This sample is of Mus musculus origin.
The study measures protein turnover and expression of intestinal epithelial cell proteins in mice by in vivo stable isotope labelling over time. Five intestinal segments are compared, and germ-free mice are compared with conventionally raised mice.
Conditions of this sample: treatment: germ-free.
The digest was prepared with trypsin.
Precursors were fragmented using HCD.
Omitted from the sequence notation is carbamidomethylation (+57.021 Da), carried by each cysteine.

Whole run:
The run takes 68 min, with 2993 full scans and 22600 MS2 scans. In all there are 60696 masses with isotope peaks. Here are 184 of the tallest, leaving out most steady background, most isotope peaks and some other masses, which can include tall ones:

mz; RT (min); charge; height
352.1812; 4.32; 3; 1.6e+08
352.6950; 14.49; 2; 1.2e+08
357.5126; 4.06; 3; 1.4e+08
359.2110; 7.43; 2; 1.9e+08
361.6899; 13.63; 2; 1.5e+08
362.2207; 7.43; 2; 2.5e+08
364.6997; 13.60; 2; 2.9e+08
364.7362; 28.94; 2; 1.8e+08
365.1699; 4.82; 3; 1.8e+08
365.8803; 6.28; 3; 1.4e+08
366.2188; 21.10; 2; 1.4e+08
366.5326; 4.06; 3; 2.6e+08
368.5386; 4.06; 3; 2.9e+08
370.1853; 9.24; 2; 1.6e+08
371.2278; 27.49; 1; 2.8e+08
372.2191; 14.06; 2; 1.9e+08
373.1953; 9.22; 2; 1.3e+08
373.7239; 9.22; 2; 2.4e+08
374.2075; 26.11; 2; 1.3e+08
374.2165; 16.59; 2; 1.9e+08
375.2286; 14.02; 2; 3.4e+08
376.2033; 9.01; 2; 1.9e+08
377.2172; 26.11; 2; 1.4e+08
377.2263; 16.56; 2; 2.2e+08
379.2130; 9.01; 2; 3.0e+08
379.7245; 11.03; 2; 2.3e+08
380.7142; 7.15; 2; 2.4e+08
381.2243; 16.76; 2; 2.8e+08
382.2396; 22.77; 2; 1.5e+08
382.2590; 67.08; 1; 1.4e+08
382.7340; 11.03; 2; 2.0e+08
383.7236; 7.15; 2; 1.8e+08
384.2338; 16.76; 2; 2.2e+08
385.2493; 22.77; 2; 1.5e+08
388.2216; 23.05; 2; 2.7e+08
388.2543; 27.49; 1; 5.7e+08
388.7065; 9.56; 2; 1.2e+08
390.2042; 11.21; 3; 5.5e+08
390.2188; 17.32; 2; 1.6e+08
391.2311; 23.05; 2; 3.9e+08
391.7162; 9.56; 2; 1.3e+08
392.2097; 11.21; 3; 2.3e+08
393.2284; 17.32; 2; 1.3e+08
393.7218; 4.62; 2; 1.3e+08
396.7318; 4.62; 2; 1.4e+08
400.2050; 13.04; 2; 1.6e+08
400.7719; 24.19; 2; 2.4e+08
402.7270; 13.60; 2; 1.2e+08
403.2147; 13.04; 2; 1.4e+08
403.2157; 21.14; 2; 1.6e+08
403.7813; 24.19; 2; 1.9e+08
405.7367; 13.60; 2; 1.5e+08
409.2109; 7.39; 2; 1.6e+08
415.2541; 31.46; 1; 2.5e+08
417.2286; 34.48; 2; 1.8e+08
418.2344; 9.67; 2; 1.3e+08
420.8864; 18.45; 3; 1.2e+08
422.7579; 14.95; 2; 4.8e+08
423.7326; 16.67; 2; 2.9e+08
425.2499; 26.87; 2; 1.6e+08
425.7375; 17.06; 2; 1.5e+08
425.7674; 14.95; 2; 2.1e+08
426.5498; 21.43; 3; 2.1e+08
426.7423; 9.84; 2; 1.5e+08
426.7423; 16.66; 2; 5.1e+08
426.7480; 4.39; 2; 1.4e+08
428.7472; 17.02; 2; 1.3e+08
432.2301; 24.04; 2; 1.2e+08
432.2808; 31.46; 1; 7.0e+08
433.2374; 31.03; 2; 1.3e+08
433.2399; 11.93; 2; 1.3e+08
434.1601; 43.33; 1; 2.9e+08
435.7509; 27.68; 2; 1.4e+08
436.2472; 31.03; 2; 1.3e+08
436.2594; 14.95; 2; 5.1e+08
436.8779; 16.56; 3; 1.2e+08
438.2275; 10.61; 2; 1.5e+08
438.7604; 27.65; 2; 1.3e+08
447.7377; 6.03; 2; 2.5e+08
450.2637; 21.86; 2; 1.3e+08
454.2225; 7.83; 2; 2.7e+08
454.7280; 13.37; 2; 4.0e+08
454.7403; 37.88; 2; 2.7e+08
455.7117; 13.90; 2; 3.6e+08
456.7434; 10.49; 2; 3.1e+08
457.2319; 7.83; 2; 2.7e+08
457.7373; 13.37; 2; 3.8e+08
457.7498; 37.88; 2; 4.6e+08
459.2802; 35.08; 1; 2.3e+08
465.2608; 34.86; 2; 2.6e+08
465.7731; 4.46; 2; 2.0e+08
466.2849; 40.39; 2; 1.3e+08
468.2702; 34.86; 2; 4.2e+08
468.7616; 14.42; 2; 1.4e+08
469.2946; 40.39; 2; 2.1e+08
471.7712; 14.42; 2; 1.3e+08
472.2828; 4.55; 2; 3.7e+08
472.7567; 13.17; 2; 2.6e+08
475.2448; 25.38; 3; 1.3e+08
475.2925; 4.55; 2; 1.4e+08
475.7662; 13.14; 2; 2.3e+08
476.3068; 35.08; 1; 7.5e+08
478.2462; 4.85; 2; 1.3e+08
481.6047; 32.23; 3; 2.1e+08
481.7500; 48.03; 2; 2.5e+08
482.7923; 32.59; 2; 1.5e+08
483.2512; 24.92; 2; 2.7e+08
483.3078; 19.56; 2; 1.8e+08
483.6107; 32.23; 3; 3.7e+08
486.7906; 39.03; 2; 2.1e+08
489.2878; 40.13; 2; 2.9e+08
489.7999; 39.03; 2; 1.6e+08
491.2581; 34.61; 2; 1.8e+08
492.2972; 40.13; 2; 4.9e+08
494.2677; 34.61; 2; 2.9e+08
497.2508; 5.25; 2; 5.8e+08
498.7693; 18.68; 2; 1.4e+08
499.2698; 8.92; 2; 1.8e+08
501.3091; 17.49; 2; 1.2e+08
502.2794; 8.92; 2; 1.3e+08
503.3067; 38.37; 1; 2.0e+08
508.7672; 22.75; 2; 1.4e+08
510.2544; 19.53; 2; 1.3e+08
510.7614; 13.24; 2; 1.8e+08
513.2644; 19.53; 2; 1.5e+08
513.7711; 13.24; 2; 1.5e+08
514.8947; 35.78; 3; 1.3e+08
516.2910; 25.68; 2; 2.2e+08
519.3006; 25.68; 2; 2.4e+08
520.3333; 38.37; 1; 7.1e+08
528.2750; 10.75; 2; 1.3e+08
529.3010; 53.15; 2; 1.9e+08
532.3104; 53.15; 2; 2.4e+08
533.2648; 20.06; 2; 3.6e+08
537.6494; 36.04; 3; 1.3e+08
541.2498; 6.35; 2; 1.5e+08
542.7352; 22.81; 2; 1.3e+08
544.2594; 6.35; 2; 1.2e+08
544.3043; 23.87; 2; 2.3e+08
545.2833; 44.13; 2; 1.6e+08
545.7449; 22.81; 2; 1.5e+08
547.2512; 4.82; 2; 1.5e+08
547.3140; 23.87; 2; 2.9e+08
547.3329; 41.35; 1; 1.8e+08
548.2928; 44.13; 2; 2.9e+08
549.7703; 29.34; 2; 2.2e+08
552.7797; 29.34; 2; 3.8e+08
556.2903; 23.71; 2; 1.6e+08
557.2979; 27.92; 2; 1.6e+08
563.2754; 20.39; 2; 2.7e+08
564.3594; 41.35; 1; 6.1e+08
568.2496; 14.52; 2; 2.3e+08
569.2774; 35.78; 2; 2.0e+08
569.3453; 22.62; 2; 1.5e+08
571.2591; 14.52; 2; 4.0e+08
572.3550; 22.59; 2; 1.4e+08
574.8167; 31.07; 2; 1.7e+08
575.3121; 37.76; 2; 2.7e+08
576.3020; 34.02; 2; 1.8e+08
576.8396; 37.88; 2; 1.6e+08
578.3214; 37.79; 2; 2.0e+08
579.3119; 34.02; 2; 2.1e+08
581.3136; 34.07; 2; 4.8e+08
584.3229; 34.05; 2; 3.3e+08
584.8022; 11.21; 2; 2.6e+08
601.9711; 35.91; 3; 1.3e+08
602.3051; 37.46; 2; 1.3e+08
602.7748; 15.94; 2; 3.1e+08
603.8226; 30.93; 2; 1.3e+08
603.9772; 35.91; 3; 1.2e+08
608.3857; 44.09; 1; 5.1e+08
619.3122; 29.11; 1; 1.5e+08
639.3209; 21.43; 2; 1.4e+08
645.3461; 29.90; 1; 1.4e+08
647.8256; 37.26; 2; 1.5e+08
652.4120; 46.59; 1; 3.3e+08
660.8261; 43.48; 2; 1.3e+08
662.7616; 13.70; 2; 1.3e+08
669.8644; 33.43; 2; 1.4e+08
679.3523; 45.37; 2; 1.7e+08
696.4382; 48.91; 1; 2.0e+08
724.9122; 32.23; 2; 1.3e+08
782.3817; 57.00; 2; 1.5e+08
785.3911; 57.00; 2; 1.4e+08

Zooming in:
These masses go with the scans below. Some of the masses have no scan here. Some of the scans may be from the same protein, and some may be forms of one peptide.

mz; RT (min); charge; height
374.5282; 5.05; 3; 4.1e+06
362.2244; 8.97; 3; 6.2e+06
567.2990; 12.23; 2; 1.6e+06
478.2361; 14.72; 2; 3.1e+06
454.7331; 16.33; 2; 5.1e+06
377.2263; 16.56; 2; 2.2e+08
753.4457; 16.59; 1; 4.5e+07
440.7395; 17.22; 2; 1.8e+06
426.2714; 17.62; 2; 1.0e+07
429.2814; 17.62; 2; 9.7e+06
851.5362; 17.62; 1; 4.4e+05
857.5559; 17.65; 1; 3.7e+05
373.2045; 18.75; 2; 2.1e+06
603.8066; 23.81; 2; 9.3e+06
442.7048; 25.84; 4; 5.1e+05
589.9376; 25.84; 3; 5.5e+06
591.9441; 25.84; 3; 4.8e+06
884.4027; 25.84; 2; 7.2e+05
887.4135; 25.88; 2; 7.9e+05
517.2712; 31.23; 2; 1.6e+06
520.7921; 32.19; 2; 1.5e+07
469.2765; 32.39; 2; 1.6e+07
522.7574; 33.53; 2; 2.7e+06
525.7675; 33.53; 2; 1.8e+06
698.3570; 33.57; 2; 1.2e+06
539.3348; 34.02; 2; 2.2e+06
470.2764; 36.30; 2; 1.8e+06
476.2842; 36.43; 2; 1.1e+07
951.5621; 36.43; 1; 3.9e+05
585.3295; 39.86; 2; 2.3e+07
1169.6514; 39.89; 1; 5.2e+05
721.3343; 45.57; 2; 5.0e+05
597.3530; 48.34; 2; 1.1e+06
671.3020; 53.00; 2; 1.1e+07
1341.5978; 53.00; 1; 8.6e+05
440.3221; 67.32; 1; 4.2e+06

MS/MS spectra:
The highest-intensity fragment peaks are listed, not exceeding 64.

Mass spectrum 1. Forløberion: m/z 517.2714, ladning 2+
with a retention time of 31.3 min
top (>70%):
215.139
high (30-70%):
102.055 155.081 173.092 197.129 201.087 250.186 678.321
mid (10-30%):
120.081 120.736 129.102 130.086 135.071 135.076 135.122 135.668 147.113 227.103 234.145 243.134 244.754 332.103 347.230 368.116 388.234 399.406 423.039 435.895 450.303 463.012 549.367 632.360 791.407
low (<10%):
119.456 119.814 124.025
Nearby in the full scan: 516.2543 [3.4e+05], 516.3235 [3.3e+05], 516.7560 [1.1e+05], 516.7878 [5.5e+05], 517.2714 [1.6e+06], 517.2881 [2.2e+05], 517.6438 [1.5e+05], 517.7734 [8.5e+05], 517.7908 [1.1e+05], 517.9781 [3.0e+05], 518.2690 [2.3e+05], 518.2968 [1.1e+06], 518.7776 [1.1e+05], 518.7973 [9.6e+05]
Fragment matches: 147.113: y1; 234.145: y2; 347.230: y3; 678.321: y6; 791.407: y7; 243.134: b2; 129.102: y1-H2O; 130.086: y1-NH3; 102.055: a1; 215.139: a2; 332.103: internal GNC
Assignment: ELLGNCLSK
Estimated probability: 0.85

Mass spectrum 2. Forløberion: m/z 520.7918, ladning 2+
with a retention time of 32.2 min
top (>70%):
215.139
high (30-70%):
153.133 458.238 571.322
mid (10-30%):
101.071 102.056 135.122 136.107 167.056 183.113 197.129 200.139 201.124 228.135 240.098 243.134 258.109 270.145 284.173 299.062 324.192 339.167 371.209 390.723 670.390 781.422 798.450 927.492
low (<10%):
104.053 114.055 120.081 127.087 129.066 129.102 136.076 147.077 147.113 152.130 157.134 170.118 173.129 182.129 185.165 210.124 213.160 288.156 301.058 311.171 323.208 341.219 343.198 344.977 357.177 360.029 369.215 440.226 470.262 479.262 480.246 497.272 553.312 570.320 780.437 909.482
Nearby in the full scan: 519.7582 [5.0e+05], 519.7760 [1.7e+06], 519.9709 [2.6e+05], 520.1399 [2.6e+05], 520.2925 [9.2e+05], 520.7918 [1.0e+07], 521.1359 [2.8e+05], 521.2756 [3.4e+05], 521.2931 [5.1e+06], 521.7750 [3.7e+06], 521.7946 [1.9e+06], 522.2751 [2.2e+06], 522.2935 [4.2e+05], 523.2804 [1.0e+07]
Fragment matches: 153.133: y1; 284.173: y2; 371.209: y3; 458.238: y4; 571.322: y5; 798.450: y7; 927.492: y8; 243.134: b2; 470.262: b4; 135.122: y1-H2O; 136.107: y1-NH3; 440.226: y4-H2O; 553.312: y5-H2O; 780.437: y7-H2O; 781.422: y7-NH3; 390.723: y7-H2O++; 909.482: y8-H2O; 215.139: a2; 343.198: a3; 173.129: internal LS-CO; 183.113: internal LS-H2O; 185.165: internal VL-CO; 200.139: internal QV-CO; 201.124: internal LS; 213.160: internal VL; 228.135: internal QV; 240.098: internal EQ-H2O; 258.109: internal EQ; 270.145: internal LSS-H2O; 288.156: internal LSS; 339.167: internal EQV-H2O; 341.219: internal QVL; 357.177: internal EQV; 101.071: immonium Q; 102.056: immonium E; 104.053: immonium M
Assignment: LEQVLSSMK(+6)
Estimated probability: 0.99

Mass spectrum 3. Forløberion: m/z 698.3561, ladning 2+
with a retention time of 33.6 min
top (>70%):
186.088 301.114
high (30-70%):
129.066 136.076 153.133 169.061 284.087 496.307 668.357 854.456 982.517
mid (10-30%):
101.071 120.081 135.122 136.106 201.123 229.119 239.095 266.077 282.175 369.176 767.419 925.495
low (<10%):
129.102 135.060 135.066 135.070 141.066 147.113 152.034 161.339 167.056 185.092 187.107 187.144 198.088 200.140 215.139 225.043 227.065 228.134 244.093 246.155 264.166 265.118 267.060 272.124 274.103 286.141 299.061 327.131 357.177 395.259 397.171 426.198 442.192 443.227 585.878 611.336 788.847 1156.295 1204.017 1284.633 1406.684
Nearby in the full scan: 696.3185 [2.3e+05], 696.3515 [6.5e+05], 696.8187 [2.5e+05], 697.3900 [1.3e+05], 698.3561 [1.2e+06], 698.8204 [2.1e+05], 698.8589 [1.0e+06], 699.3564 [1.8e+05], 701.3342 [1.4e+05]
Fragment matches: 153.133: y1; 282.175: y2; 395.259: y3; 496.307: y4; 611.336: y5; 668.357: y6; 767.419: y7; 854.456: y8; 925.495: y9; 982.517: y10; 186.088: b2; 301.114: b3; 135.122: y1-H2O; 136.106: y1-NH3; 264.166: y2-H2O; 169.061: b2-NH3; 284.087: b3-NH3; 397.171: b4-NH3; 129.066: internal GA; 187.107: internal SV; 187.144: internal TI-CO; 201.123: internal DL-CO; 215.139: internal TI; 229.119: internal DL; 244.093: internal QD; 272.124: internal VGD; 274.103: internal GDT; 286.141: internal DLG; 357.177: internal QDL; 101.071: immonium Q
Assignment: GQDLGASVGDTIEK(+6)
Estimated probability: 0.99

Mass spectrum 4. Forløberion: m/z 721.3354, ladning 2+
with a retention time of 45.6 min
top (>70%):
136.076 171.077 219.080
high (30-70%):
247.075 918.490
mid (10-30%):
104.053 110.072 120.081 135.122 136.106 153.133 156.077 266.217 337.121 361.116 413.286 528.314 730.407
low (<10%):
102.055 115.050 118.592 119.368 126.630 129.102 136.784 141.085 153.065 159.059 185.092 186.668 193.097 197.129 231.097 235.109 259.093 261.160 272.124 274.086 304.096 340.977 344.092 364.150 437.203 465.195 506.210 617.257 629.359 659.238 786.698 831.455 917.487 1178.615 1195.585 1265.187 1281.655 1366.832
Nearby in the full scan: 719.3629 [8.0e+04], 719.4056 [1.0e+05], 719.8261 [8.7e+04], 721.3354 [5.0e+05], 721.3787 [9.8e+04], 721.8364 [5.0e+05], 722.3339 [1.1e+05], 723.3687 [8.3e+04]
Fragment matches: 153.133: y1; 266.217: y2; 413.286: y3; 528.314: y4; 629.359: y5; 730.407: y6; 831.455: y7; 918.490: y8; 1195.585: y11; 247.075: b2; 304.096: b3; 361.116: b4; 135.122: y1-H2O; 136.106: y1-NH3; 219.080: a2; 115.050: internal GG; 261.160: internal FI; 364.150: internal TDF; 465.195: internal TTDF; 104.053: immonium M; 120.081: immonium F; 136.076: immonium Y
Assignment: DMGGYSTTTDFIK(+6)
Estimated probability: 0.99

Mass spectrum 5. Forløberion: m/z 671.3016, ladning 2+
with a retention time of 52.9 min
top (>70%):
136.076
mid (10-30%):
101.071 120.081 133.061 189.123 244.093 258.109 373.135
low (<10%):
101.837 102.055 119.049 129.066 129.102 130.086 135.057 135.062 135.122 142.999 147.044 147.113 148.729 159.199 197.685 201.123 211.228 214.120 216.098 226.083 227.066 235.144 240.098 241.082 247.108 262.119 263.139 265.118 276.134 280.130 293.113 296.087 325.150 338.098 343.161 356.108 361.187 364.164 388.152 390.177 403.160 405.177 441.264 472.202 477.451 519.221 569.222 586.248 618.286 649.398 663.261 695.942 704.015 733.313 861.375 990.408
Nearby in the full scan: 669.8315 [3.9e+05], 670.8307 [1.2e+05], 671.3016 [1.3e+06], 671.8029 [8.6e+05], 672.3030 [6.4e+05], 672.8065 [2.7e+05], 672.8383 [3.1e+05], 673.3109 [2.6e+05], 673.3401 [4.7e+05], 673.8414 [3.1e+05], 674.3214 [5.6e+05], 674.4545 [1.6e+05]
Fragment matches: 189.123: y2; 244.093: b2; 373.135: b3; 472.202: b4; 586.248: b5; 733.313: b6; 861.375: b7; 990.408: b8; 226.083: b2-H2O; 227.066: b2-NH3; 356.108: b3-NH3; 569.222: b5-NH3; 216.098: a2; 214.120: internal VN; 235.144: internal YV-CO; 240.098: internal QE-H2O; 258.109: internal QE; 262.119: internal NF; 263.139: internal YV; 265.118: internal EY-CO; 276.134: internal FQ; 293.113: internal EY; 325.150: internal EVN-H2O; 343.161: internal EVN; 361.187: internal VNF; 390.177: internal NFQ; 405.177: internal FQE; 519.221: internal NFQE; 101.071: immonium Q; 102.055: immonium E; 120.081: immonium F; 136.076: immonium Y
Assignment: DQEVNFQEYVA
Estimated probability: 0.99

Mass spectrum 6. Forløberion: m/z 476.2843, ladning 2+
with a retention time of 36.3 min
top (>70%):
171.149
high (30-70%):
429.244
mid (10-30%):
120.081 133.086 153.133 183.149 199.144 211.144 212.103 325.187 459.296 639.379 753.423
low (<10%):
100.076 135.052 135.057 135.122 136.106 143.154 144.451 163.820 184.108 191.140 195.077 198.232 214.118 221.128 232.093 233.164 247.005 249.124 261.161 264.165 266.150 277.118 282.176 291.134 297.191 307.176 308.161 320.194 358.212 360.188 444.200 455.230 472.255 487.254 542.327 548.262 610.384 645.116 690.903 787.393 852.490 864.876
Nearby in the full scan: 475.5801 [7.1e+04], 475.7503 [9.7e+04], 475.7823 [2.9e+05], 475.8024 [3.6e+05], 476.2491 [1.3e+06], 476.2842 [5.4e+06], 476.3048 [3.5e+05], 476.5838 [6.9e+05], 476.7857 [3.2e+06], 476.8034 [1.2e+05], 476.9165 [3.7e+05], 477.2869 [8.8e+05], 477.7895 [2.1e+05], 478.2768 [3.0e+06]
Fragment matches: 153.133: y1; 282.176: y2; 429.244: y3; 542.327: y4; 639.379: y5; 320.194: y5++; 753.423: y6; 852.490: y7; 199.144: b2; 135.122: y1-H2O; 136.106: y1-NH3; 264.165: y2-H2O; 171.149: a2; 183.149: internal PL-CO; 184.108: internal NP-CO; 211.144: internal PL; 212.103: internal NP; 214.118: internal VN; 233.164: internal LF-CO; 249.124: internal FE-CO; 261.161: internal LF; 277.118: internal FE; 325.187: internal NPL; 358.212: internal PLF; 472.255: internal NPLF; 487.254: internal PLFE; 120.081: immonium F
Assignment: VVNPLFEK(+6)
Estimated probability: 0.99

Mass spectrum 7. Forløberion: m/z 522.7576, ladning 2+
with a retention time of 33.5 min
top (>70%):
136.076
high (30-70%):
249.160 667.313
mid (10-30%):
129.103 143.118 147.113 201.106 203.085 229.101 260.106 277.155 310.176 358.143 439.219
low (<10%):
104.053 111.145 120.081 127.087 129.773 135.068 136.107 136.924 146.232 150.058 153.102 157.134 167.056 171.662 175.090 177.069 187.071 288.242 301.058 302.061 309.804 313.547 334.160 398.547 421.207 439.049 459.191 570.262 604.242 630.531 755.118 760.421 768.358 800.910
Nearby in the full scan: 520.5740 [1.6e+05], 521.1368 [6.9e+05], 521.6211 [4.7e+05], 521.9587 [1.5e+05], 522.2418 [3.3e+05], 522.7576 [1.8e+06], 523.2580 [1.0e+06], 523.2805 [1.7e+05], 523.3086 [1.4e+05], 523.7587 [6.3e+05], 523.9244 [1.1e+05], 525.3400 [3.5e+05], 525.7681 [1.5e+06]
Fragment matches: 147.113: y1; 310.176: y2; 439.219: y3; 570.262: y4; 667.313: y5; 334.160: y5++; 768.358: y6; 277.155: b2; 129.103: y1-H2O; 421.207: y3-H2O; 249.160: a2; 201.106: internal PM-CO; 229.101: internal PM; 358.143: internal PME; 459.191: internal TPME; 104.053: immonium M; 136.076: immonium Y
Assignment: IYTPMEYK
Estimated probability: 0.99

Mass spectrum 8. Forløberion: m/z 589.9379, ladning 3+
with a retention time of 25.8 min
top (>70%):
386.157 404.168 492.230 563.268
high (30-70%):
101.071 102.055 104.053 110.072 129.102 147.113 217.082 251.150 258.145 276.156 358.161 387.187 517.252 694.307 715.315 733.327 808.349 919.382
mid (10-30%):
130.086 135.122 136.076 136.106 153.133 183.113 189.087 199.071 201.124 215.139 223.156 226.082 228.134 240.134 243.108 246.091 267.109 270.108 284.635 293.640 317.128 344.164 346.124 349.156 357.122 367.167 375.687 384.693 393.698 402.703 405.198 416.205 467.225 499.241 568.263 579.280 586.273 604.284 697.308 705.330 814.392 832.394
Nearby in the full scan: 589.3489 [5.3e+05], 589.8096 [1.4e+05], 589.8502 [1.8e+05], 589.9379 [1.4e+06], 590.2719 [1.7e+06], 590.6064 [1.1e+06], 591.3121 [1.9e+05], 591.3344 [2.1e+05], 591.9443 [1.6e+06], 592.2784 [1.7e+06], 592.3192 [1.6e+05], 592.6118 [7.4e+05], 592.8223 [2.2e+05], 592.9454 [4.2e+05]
Fragment matches: 147.113: y1; 276.156: y2; 405.198: y3; 492.230: y4; 563.268: y5; 694.307: y6; 808.349: y7; 267.109: b2; 404.168: b3; 517.252: b4; 604.284: b5; 733.327: b6; 367.167: b6++; 832.394: b7; 129.102: y1-H2O; 130.086: y1-NH3; 258.145: y2-H2O; 387.187: y3-H2O; 919.382: y8-NH3; 386.157: b3-H2O; 499.241: b4-H2O; 586.273: b5-H2O; 293.640: b5-H2O++; 715.315: b6-H2O; 358.161: b6-H2O++; 814.392: b7-H2O; 102.055: a1; 705.330: a6; 183.113: internal LS-H2O; 189.087: internal SE-CO; 199.071: internal SE-H2O; 201.124: internal LS; 217.082: internal SE; 223.156: internal HL-CO; 228.134: internal VQ; 243.108: internal QN; 246.091: internal NM; 251.150: internal HL; 317.128: internal NMA; 346.124: internal SEE; 467.225: internal HLSE; 101.071: immonium Q; 104.053: immonium M; 110.072: immonium H
Assignment: EHHLSEVQNMASEEK
Estimated probability: 0.99

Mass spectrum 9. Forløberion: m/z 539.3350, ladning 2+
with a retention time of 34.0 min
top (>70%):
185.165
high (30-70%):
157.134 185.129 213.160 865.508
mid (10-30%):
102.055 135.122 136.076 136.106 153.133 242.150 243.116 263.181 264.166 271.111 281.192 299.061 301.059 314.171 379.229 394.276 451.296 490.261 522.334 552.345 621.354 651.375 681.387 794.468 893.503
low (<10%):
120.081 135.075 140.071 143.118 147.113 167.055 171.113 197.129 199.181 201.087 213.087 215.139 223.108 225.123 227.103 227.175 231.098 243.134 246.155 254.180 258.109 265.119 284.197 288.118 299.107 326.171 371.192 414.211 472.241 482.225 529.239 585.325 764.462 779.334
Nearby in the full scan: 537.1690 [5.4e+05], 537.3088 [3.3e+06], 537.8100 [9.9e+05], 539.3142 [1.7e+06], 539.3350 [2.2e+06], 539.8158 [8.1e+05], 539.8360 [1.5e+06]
Fragment matches: 153.133: y1; 281.192: y2; 394.276: y3; 451.296: y4; 552.345: y5; 681.387: y6; 794.468: y7; 865.508: y8; 213.160: b2; 284.197: b3; 135.122: y1-H2O; 136.106: y1-NH3; 263.181: y2-H2O; 264.166: y2-NH3; 185.165: a2; 288.118: internal ETG; 314.171: internal ALE; 102.055: immonium E
Assignment: LVALETGIQK(+6)
Estimated probability: 0.99

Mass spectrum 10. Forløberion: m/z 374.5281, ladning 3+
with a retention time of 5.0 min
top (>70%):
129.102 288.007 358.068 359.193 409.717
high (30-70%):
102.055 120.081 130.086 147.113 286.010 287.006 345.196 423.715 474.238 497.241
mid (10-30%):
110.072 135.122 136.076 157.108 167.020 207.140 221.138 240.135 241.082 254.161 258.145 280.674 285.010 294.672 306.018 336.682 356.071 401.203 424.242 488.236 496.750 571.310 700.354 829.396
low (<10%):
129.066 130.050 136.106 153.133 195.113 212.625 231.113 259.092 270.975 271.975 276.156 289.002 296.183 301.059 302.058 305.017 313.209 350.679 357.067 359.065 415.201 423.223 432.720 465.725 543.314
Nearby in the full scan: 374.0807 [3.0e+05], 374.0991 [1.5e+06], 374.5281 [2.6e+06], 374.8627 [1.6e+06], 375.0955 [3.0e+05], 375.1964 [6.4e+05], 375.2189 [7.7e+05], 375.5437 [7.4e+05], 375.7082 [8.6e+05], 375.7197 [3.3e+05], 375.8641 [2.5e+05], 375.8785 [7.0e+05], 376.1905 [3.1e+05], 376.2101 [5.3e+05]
Fragment matches: 147.113: y1; 276.156: y2; 313.209: b2; 157.108: b2++; 221.138: b3++; 294.672: b4++; 359.193: b5++; 423.715: b6++; 488.236: b7++; 129.102: y1-H2O; 130.086: y1-NH3; 258.145: y2-H2O; 296.183: b2-NH3; 424.242: b3-NH3; 212.625: b3-NH3++; 571.310: b4-NH3; 700.354: b5-NH3; 350.679: b5-NH3++; 829.396: b6-NH3; 415.201: b6-NH3++; 102.055: immonium E; 120.081: immonium F
Assignment: RRQFEEEK
Estimated probability: 0.99

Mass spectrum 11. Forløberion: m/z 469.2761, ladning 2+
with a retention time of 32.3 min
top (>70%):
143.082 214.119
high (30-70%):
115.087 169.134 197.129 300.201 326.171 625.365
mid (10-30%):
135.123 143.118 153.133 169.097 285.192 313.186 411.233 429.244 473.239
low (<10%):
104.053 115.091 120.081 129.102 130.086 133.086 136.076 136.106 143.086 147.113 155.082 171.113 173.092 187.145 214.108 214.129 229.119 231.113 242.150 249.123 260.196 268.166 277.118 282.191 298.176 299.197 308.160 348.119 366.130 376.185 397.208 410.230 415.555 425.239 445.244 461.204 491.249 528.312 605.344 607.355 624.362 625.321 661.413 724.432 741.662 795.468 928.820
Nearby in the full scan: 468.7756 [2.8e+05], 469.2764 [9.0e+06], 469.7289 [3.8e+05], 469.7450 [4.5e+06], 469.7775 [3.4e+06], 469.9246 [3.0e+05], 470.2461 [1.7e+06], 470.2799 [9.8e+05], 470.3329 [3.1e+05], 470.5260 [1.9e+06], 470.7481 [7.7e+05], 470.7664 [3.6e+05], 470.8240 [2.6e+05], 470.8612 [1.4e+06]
Fragment matches: 153.133: y1; 300.201: y2; 429.244: y3; 528.312: y4; 625.365: y5; 724.432: y6; 795.468: y7; 143.082: b2; 214.119: b3; 313.186: b4; 135.123: y1-H2O; 136.106: y1-NH3; 282.191: y2-H2O; 411.233: y3-H2O; 607.355: y5-H2O; 425.239: y8-NH3++; 115.087: a2; 285.192: a4; 143.118: internal AV-CO; 169.134: internal VP-CO; 171.113: internal AV; 197.129: internal VP; 229.119: internal VE; 242.150: internal AAV; 249.123: internal EF-CO; 268.166: internal AVP; 277.118: internal EF; 308.160: internal PVE-H2O; 326.171: internal PVE; 376.185: internal VEF; 473.239: internal PVEF; 120.081: immonium F
Assignment: AAAVPVEFK(+6)
Estimated probability: 0.99

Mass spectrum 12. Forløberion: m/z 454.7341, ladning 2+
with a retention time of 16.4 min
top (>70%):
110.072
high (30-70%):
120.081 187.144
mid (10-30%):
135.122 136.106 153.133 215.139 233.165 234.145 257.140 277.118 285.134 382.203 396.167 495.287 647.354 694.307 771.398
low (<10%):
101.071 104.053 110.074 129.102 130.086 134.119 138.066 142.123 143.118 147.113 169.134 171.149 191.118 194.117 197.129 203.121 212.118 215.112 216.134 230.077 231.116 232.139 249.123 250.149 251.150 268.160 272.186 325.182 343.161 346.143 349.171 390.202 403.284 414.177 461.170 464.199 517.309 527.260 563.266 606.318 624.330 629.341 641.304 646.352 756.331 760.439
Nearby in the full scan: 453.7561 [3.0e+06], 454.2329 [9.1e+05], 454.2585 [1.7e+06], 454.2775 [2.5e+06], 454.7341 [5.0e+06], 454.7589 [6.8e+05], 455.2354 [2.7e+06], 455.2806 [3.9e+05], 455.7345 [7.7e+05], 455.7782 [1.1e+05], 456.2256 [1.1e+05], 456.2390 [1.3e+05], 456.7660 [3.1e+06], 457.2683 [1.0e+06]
Fragment matches: 153.133: y1; 268.160: y2; 325.182: y3; 382.203: y4; 495.287: y5; 624.330: y6; 771.398: y7; 285.134: b2; 414.177: b3; 527.260: b4; 641.304: b6; 756.331: b7; 135.122: y1-H2O; 136.106: y1-NH3; 250.149: y2-H2O; 606.318: y6-H2O; 396.167: b3-H2O; 257.140: a2; 230.077: internal GGD; 249.123: internal FE-CO; 277.118: internal FE; 343.161: internal LGGD; 390.202: internal FEL; 110.072: immonium H; 120.081: immonium F
Assignment: HFELGGDK(+6)
Estimated probability: 0.99

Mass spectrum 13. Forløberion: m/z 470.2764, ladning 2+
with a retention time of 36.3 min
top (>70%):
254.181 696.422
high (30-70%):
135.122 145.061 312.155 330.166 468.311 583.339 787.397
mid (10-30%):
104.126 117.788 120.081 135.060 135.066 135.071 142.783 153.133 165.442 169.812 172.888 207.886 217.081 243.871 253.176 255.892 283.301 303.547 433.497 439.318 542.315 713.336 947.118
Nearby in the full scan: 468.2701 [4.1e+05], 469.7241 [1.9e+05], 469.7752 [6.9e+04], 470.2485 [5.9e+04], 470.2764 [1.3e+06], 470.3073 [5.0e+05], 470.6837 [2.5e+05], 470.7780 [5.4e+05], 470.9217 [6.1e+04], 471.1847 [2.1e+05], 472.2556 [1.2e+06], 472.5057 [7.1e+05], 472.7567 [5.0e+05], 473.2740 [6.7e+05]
Fragment matches: 153.133: y1; 254.181: y2; 468.311: y4; 583.339: y5; 696.422: y6; 145.061: b2; 135.122: y1-H2O; 312.155: internal LDT-H2O; 330.166: internal LDT
Assignment: SGVLDTLTK(+6)
Estimated probability: 0.99

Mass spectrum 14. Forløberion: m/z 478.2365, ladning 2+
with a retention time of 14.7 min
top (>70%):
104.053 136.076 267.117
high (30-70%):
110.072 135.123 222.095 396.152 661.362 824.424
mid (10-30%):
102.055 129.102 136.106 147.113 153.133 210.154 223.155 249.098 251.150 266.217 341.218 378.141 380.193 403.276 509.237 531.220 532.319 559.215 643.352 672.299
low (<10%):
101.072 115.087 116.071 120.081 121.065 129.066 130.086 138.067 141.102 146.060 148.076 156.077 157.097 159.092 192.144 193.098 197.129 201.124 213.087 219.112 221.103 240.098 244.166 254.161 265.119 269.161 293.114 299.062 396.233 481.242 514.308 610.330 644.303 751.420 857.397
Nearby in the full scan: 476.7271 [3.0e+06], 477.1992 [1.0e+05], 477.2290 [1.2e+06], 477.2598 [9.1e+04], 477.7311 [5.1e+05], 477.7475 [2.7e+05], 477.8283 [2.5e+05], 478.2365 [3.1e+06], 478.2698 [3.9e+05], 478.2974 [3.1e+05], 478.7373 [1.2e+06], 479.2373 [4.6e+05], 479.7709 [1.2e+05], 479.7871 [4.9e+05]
Fragment matches: 153.133: y1; 266.217: y2; 403.276: y3; 532.319: y4; 661.362: y5; 824.424: y6; 135.123: y1-H2O; 136.106: y1-NH3; 514.308: y4-H2O; 643.352: y5-H2O; 267.117: a2; 223.155: internal HL-CO; 251.150: internal HL; 265.119: internal YE-CO; 293.114: internal YE; 378.141: internal EEH-H2O; 380.193: internal EHL; 396.152: internal EEH; 509.237: internal EEHL; 559.215: internal YEEH; 102.055: immonium E; 104.053: immonium M; 110.072: immonium H; 136.076: immonium Y
Assignment: MYEEHLK(+6)
Estimated probability: 0.99

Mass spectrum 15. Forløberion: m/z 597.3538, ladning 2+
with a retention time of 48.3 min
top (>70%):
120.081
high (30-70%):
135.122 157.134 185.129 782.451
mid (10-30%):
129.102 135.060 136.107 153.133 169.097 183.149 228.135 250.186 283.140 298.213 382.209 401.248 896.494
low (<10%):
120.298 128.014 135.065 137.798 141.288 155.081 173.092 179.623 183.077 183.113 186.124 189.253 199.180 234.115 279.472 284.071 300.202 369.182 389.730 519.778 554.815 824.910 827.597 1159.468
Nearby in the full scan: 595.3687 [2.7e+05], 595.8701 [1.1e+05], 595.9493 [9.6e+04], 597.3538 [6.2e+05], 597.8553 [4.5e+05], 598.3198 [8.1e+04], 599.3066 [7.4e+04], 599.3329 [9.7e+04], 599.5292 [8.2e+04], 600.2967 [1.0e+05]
Fragment matches: 153.133: y1; 300.202: y2; 401.248: y3; 782.451: y7; 896.494: y8; 185.129: b2; 298.213: b3; 135.122: y1-H2O; 136.107: y1-NH3; 157.134: a2; 169.097: internal PA; 228.135: internal IN; 283.140: internal NPA; 382.209: internal PANV; 120.081: immonium F
Assignment: ALINPANVTFK(+6)
Estimated probability: 0.99

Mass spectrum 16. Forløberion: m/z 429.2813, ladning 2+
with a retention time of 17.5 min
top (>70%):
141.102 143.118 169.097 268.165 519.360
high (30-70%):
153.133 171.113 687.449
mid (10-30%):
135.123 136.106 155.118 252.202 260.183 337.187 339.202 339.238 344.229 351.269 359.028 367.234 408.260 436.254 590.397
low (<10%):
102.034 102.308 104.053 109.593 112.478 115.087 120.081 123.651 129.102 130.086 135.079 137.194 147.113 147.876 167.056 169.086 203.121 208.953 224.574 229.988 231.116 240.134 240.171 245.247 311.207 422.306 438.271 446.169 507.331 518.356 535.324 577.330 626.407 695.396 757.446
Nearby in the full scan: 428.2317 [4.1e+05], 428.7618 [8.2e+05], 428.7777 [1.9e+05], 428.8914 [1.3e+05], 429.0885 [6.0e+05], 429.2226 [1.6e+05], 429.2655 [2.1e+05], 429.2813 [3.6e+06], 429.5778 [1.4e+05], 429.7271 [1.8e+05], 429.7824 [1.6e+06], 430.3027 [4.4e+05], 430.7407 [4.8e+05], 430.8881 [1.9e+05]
Fragment matches: 153.133: y1; 252.202: y2; 351.269: y3; 422.306: y4; 519.360: y5; 260.183: y5++; 590.397: y6; 687.449: y7; 344.229: y7++; 171.113: b2; 268.165: b3; 339.202: b4; 436.254: b5; 135.123: y1-H2O; 136.106: y1-NH3; 143.118: a2; 240.171: a3; 311.207: a4; 408.260: a5; 141.102: internal AP-CO; 169.097: internal AP; 240.134: internal APA; 337.187: internal APAP; 367.234: internal PAVV; 535.324: internal PAPAVV
Assignment: VAPAPAVVK(+6)
Estimated probability: 0.99

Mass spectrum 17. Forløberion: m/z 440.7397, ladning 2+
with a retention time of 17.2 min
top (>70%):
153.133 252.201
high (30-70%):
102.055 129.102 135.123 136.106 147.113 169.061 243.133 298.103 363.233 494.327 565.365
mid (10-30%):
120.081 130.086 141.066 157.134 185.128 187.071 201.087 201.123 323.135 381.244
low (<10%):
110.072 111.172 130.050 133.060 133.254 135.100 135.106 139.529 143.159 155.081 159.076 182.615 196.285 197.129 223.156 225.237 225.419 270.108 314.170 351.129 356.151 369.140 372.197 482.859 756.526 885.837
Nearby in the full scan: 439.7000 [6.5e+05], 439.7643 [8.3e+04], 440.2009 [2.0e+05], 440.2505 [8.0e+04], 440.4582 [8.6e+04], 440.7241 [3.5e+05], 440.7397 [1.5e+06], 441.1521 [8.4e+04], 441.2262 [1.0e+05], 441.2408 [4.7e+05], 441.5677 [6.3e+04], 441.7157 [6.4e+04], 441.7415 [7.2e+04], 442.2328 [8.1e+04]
Fragment matches: 153.133: y1; 252.201: y2; 381.244: y3; 494.327: y4; 565.365: y5; 187.071: b2; 135.123: y1-H2O; 136.106: y1-NH3; 363.233: y3-H2O; 169.061: b2-H2O; 298.103: b3-H2O; 369.140: b4-H2O; 102.055: a1; 159.076: a2; 157.134: internal AL-CO; 185.128: internal AL; 201.087: internal EA; 243.133: internal LE; 314.170: internal EAL
Assignment: EGEALEVK(+6)
Estimated probability: 0.99

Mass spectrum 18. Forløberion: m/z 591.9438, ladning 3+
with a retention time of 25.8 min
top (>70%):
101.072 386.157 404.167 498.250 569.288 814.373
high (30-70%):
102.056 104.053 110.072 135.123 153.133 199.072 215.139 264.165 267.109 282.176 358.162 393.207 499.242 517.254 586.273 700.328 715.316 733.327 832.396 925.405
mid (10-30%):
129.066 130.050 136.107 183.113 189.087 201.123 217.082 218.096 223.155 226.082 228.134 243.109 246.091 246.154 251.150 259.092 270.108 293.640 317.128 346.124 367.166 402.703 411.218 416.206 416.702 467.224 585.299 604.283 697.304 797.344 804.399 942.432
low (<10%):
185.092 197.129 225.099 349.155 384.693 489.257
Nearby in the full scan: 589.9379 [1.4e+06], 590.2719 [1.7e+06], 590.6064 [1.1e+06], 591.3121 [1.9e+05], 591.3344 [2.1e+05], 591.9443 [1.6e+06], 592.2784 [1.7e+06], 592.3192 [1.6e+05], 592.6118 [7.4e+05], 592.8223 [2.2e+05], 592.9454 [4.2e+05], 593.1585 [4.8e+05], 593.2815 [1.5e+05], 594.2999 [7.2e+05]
Against scan 8, the neutral mass is about 6.02 Da heavier. The peaks in common include that scan's b2, b3, b4, b5, b6, b6++ and b7. Moved by the same mass: scan 8's y1 to 153.133, y2 to 282.176, y3 to 411.218, y4 to 498.250, y5 to 569.288.
Fragment matches: 153.133: y1; 282.176: y2; 411.218: y3; 498.250: y4; 569.288: y5; 700.328: y6; 814.373: y7; 942.432: y8; 267.109: b2; 404.167: b3; 517.254: b4; 604.283: b5; 733.327: b6; 367.166: b6++; 832.396: b7; 416.702: b7++; 135.123: y1-H2O; 136.107: y1-NH3; 264.165: y2-H2O; 393.207: y3-H2O; 797.344: y7-NH3; 925.405: y8-NH3; 386.157: b3-H2O; 499.242: b4-H2O; 293.640: b5-H2O++; 715.316: b6-H2O; 358.162: b6-H2O++; 102.056: a1; 489.257: a4; 804.399: a7; 586.273: parent-NH3+++; 183.113: internal LS-H2O; 189.087: internal SE-CO; 199.072: internal SE-H2O; 201.123: internal LS; 217.082: internal SE; 218.096: internal NM-CO; 223.155: internal HL-CO; 228.134: internal VQ; 243.109: internal QN; 246.091: internal NM; 251.150: internal HL; 259.092: internal EE; 317.128: internal NMA; 346.124: internal SEE; 467.224: internal HLSE; 101.072: immonium Q; 104.053: immonium M; 110.072: immonium H
Assignment: EHHLSEVQNMASEEK(+6)
Estimated probability: 0.99

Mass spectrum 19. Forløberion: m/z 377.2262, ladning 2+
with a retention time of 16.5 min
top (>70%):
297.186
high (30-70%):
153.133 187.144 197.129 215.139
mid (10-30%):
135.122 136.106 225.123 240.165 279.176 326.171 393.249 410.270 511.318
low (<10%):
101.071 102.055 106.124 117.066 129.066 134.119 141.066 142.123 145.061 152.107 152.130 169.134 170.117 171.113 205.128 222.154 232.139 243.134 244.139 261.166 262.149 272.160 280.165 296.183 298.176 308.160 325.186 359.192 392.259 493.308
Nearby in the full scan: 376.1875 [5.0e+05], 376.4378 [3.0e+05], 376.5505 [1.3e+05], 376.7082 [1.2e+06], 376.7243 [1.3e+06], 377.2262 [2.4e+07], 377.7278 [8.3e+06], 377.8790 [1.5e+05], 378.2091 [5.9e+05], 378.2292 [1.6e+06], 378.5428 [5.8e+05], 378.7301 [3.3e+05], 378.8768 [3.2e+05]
Fragment matches: 153.133: y1; 240.165: y2; 297.186: y3; 410.270: y4; 511.318: y5; 243.134: b2; 135.122: y1-H2O; 136.106: y1-NH3; 222.154: y2-H2O; 279.176: y3-H2O; 392.259: y4-H2O; 197.129: y4-NH3++; 493.308: y5-H2O; 225.123: b2-H2O; 326.171: b3-H2O; 102.055: a1; 215.139: a2; 117.066: internal GS-CO; 145.061: internal GS; 171.113: internal IG; 272.160: internal TIG; 359.192: internal TIGS
Assignment: ELTIGSK(+6)
Estimated probability: 0.99

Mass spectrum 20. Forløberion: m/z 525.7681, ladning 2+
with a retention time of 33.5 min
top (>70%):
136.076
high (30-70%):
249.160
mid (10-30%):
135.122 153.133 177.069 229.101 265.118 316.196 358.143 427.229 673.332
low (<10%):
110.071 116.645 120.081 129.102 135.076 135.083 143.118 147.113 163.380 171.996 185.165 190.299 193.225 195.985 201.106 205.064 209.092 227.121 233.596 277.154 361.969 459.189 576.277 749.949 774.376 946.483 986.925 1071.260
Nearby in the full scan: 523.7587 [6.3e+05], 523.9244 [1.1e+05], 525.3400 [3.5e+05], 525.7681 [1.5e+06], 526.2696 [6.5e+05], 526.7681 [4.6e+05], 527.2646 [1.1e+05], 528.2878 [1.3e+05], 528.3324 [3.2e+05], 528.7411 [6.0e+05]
Relative to scan 7, this peptide measures about 6.02 Da heavier. The peaks in common include scan 7's b2. Shifted by that mass: scan 7's y1 to 153.133, y2 to 316.196, y4 to 576.277, y5 to 673.332, y6 to 774.376.
Fragment matches: 153.133: y1; 316.196: y2; 576.277: y4; 673.332: y5; 774.376: y6; 277.154: b2; 135.122: y1-H2O; 427.229: y3-H2O; 249.160: a2; 201.106: internal PM-CO; 229.101: internal PM; 265.118: internal YT; 358.143: internal PME; 459.189: internal TPME; 136.076: immonium Y
Assignment: IYTPMEYK(+6)
Estimated probability: 0.99

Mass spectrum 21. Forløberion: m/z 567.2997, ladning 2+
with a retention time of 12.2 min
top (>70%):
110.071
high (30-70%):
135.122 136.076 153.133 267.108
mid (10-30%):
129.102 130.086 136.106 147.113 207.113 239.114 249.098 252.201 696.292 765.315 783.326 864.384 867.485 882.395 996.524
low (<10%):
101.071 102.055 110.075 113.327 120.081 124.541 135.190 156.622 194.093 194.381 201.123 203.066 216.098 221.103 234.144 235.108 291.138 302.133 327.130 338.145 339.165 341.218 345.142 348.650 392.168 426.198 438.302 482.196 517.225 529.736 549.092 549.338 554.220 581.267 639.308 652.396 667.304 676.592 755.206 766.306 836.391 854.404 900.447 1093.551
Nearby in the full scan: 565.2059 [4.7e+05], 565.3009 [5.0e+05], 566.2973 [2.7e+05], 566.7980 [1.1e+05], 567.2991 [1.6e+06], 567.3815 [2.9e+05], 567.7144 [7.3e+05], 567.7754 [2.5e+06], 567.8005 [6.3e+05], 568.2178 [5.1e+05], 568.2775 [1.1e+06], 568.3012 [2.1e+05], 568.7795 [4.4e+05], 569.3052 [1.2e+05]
Fragment matches: 153.133: y1; 252.201: y2; 438.302: y4; 652.396: y6; 867.485: y8; 996.524: y9; 267.108: b2; 482.196: b4; 581.267: b5; 291.138: b5++; 696.292: b6; 348.650: b6++; 783.326: b7; 392.168: b7++; 882.395: b8; 135.122: y1-H2O; 136.106: y1-NH3; 249.098: b2-H2O; 765.315: b7-H2O; 766.306: b7-NH3; 864.384: b8-H2O; 239.114: a2; 854.404: a8; 203.066: internal DS; 216.098: internal SQ; 302.133: internal VDS; 327.130: internal ESQ-H2O; 345.142: internal ESQ; 101.071: immonium Q; 102.055: immonium E; 110.071: immonium H
Assignment: HESQVDSVVK(+6)
Estimated probability: 0.99

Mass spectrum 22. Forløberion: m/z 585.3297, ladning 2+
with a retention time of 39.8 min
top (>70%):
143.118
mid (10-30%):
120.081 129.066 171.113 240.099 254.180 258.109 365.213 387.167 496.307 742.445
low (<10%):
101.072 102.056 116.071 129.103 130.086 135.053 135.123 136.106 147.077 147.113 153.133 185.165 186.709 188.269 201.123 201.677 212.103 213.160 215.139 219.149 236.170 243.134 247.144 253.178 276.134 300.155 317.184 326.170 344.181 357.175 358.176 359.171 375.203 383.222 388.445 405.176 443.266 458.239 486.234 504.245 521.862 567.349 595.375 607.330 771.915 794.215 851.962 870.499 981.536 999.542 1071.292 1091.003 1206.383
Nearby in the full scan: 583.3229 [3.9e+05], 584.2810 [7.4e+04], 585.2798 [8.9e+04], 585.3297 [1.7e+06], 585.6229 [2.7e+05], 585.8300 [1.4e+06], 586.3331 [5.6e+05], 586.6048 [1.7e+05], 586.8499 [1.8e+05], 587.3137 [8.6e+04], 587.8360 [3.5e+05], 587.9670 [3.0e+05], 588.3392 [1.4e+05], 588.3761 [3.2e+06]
Fragment matches: 153.133: y1; 254.180: y2; 383.222: y3; 496.307: y4; 595.375: y5; 742.445: y6; 870.499: y7; 999.542: y8; 171.113: b2; 300.155: b3; 135.123: y1-H2O; 136.106: y1-NH3; 236.170: y2-H2O; 365.213: y3-H2O; 981.536: y8-H2O; 143.118: a2; 185.165: internal VL-CO; 213.160: internal VL; 215.139: internal LE-CO; 219.149: internal FV-CO; 240.099: internal EQ-H2O; 243.134: internal LE; 247.144: internal FV; 258.109: internal EQ; 276.134: internal QF; 326.170: internal LET-H2O; 344.181: internal LET; 357.175: internal VEQ; 375.203: internal QFV; 387.167: internal EQF-H2O; 405.176: internal EQF; 504.245: internal VEQF; 101.072: immonium Q; 102.056: immonium E; 120.081: immonium F
Assignment: AVEQFVLETK(+6)
Estimated probability: 0.99

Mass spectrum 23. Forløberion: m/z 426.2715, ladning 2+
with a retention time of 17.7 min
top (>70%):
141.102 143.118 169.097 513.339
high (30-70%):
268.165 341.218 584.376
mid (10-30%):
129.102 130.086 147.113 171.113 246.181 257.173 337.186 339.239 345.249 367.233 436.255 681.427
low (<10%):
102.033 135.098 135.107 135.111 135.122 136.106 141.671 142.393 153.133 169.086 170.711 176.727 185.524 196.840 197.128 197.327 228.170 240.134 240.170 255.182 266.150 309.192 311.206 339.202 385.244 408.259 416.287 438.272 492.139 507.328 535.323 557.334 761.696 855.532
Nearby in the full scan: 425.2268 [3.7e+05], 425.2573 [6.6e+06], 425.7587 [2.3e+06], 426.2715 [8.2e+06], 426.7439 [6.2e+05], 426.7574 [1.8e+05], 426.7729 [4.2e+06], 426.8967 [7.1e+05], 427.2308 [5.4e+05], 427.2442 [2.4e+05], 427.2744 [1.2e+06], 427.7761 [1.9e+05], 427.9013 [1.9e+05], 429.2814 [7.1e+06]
Compared with scan 16, the neutral mass is about 6.02 Da lighter. The peaks in common include that scan's b2, b3, b4 and b5. Shifted by that mass: that scan's y1 to 147.113, y2 to 246.181, y3 to 345.249, y4 to 416.287, y5 to 513.339.
Fragment matches: 147.113: y1; 246.181: y2; 345.249: y3; 416.287: y4; 513.339: y5; 257.173: y5++; 584.376: y6; 681.427: y7; 341.218: y7++; 171.113: b2; 268.165: b3; 339.202: b4; 436.255: b5; 129.102: y1-H2O; 130.086: y1-NH3; 228.170: y2-H2O; 143.118: a2; 240.170: a3; 311.206: a4; 408.259: a5; 141.102: internal AP-CO; 169.097: internal AP; 240.134: internal APA; 266.150: internal PAP; 337.186: internal APAP; 367.233: internal PAVV; 535.323: internal PAPAVV
Assignment: VAPAPAVVK
Estimated probability: 0.99

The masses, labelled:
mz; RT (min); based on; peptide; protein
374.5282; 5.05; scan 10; RRQFEEEK; Septin7
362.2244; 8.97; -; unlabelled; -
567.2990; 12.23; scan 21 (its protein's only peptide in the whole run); HESQVDSVVK(+6); Reep5 (rests on one peptide)
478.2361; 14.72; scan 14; MYEEHLK(+6); Erh
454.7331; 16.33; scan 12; HFELGGDK(+6); Rpl36a
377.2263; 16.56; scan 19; ELTIGSK(+6); S100a6
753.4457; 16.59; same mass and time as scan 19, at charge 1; ELTIGSK(+6); S100a6
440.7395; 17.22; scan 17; EGEALEVK(+6); Tomm70
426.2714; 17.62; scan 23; VAPAPAVVK; Rpl7a
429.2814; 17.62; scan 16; VAPAPAVVK(+6); Rpl7a
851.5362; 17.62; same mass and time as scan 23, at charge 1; VAPAPAVVK; Rpl7a
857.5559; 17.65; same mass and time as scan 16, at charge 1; VAPAPAVVK(+6); Rpl7a
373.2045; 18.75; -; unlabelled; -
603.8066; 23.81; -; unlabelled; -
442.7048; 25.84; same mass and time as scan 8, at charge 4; EHHLSEVQNMASEEK; Idh3b
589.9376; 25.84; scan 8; EHHLSEVQNMASEEK; Idh3b
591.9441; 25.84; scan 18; EHHLSEVQNMASEEK(+6); Idh3b
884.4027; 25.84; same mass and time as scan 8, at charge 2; EHHLSEVQNMASEEK; Idh3b
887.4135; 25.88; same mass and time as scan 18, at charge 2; EHHLSEVQNMASEEK(+6); Idh3b
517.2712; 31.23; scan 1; ELLGNCLSK; Rep15
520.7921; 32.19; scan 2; LEQVLSSMK(+6); Idh3b
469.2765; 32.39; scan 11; AAAVPVEFK(+6); Idh3b
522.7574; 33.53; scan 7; IYTPMEYK; Idh3b
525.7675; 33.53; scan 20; IYTPMEYK(+6); Idh3b
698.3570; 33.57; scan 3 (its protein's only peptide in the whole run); GQDLGASVGDTIEK(+6); Pnp2 (rests on one peptide)
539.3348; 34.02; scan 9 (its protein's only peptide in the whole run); LVALETGIQK(+6); Phldb1 (rests on one peptide)
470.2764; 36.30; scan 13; SGVLDTLTK(+6); Mycbp
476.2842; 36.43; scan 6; VVNPLFEK(+6); Rpl7a
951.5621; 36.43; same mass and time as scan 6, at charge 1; VVNPLFEK(+6); Rpl7a
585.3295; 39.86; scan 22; AVEQFVLETK(+6); Rep15
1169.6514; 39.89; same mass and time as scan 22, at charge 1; AVEQFVLETK(+6); Rep15
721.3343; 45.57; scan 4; DMGGYSTTTDFIK(+6); Idh3b
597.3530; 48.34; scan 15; ALINPANVTFK(+6); Lypla1
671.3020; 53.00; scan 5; DQEVNFQEYVA; S100a6
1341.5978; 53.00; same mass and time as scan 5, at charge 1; DQEVNFQEYVA; S100a6
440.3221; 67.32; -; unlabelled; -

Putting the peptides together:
- Scans 1 and 22: 2 peptides of Rab15 effector protein (Rep15, Q9D7T1). These scans cover residues 191-200 and 207-215 of its 230 residues.
- Scans 2, 4, 7, 8, 11, 18 and 20: 5 peptides of Isocitrate dehydrogenase [NAD] subunit, mitochondrial (Idh3b, Q91VA7). These scans cover residues 72-104, 114-121 and 361-373 of its 384 residues.
- Scans 5 and 19: 2 peptides of Protein S100-A6 (S100a6, P14069). These scans cover residues 41-47 and 65-75 of its 89 residues.
- Scans 6, 16 and 23: 2 peptides of Large ribosomal subunit protein eL8 (Rpl7a, P12970). These scans cover residues 12-20 and 27-34 of its 266 residues.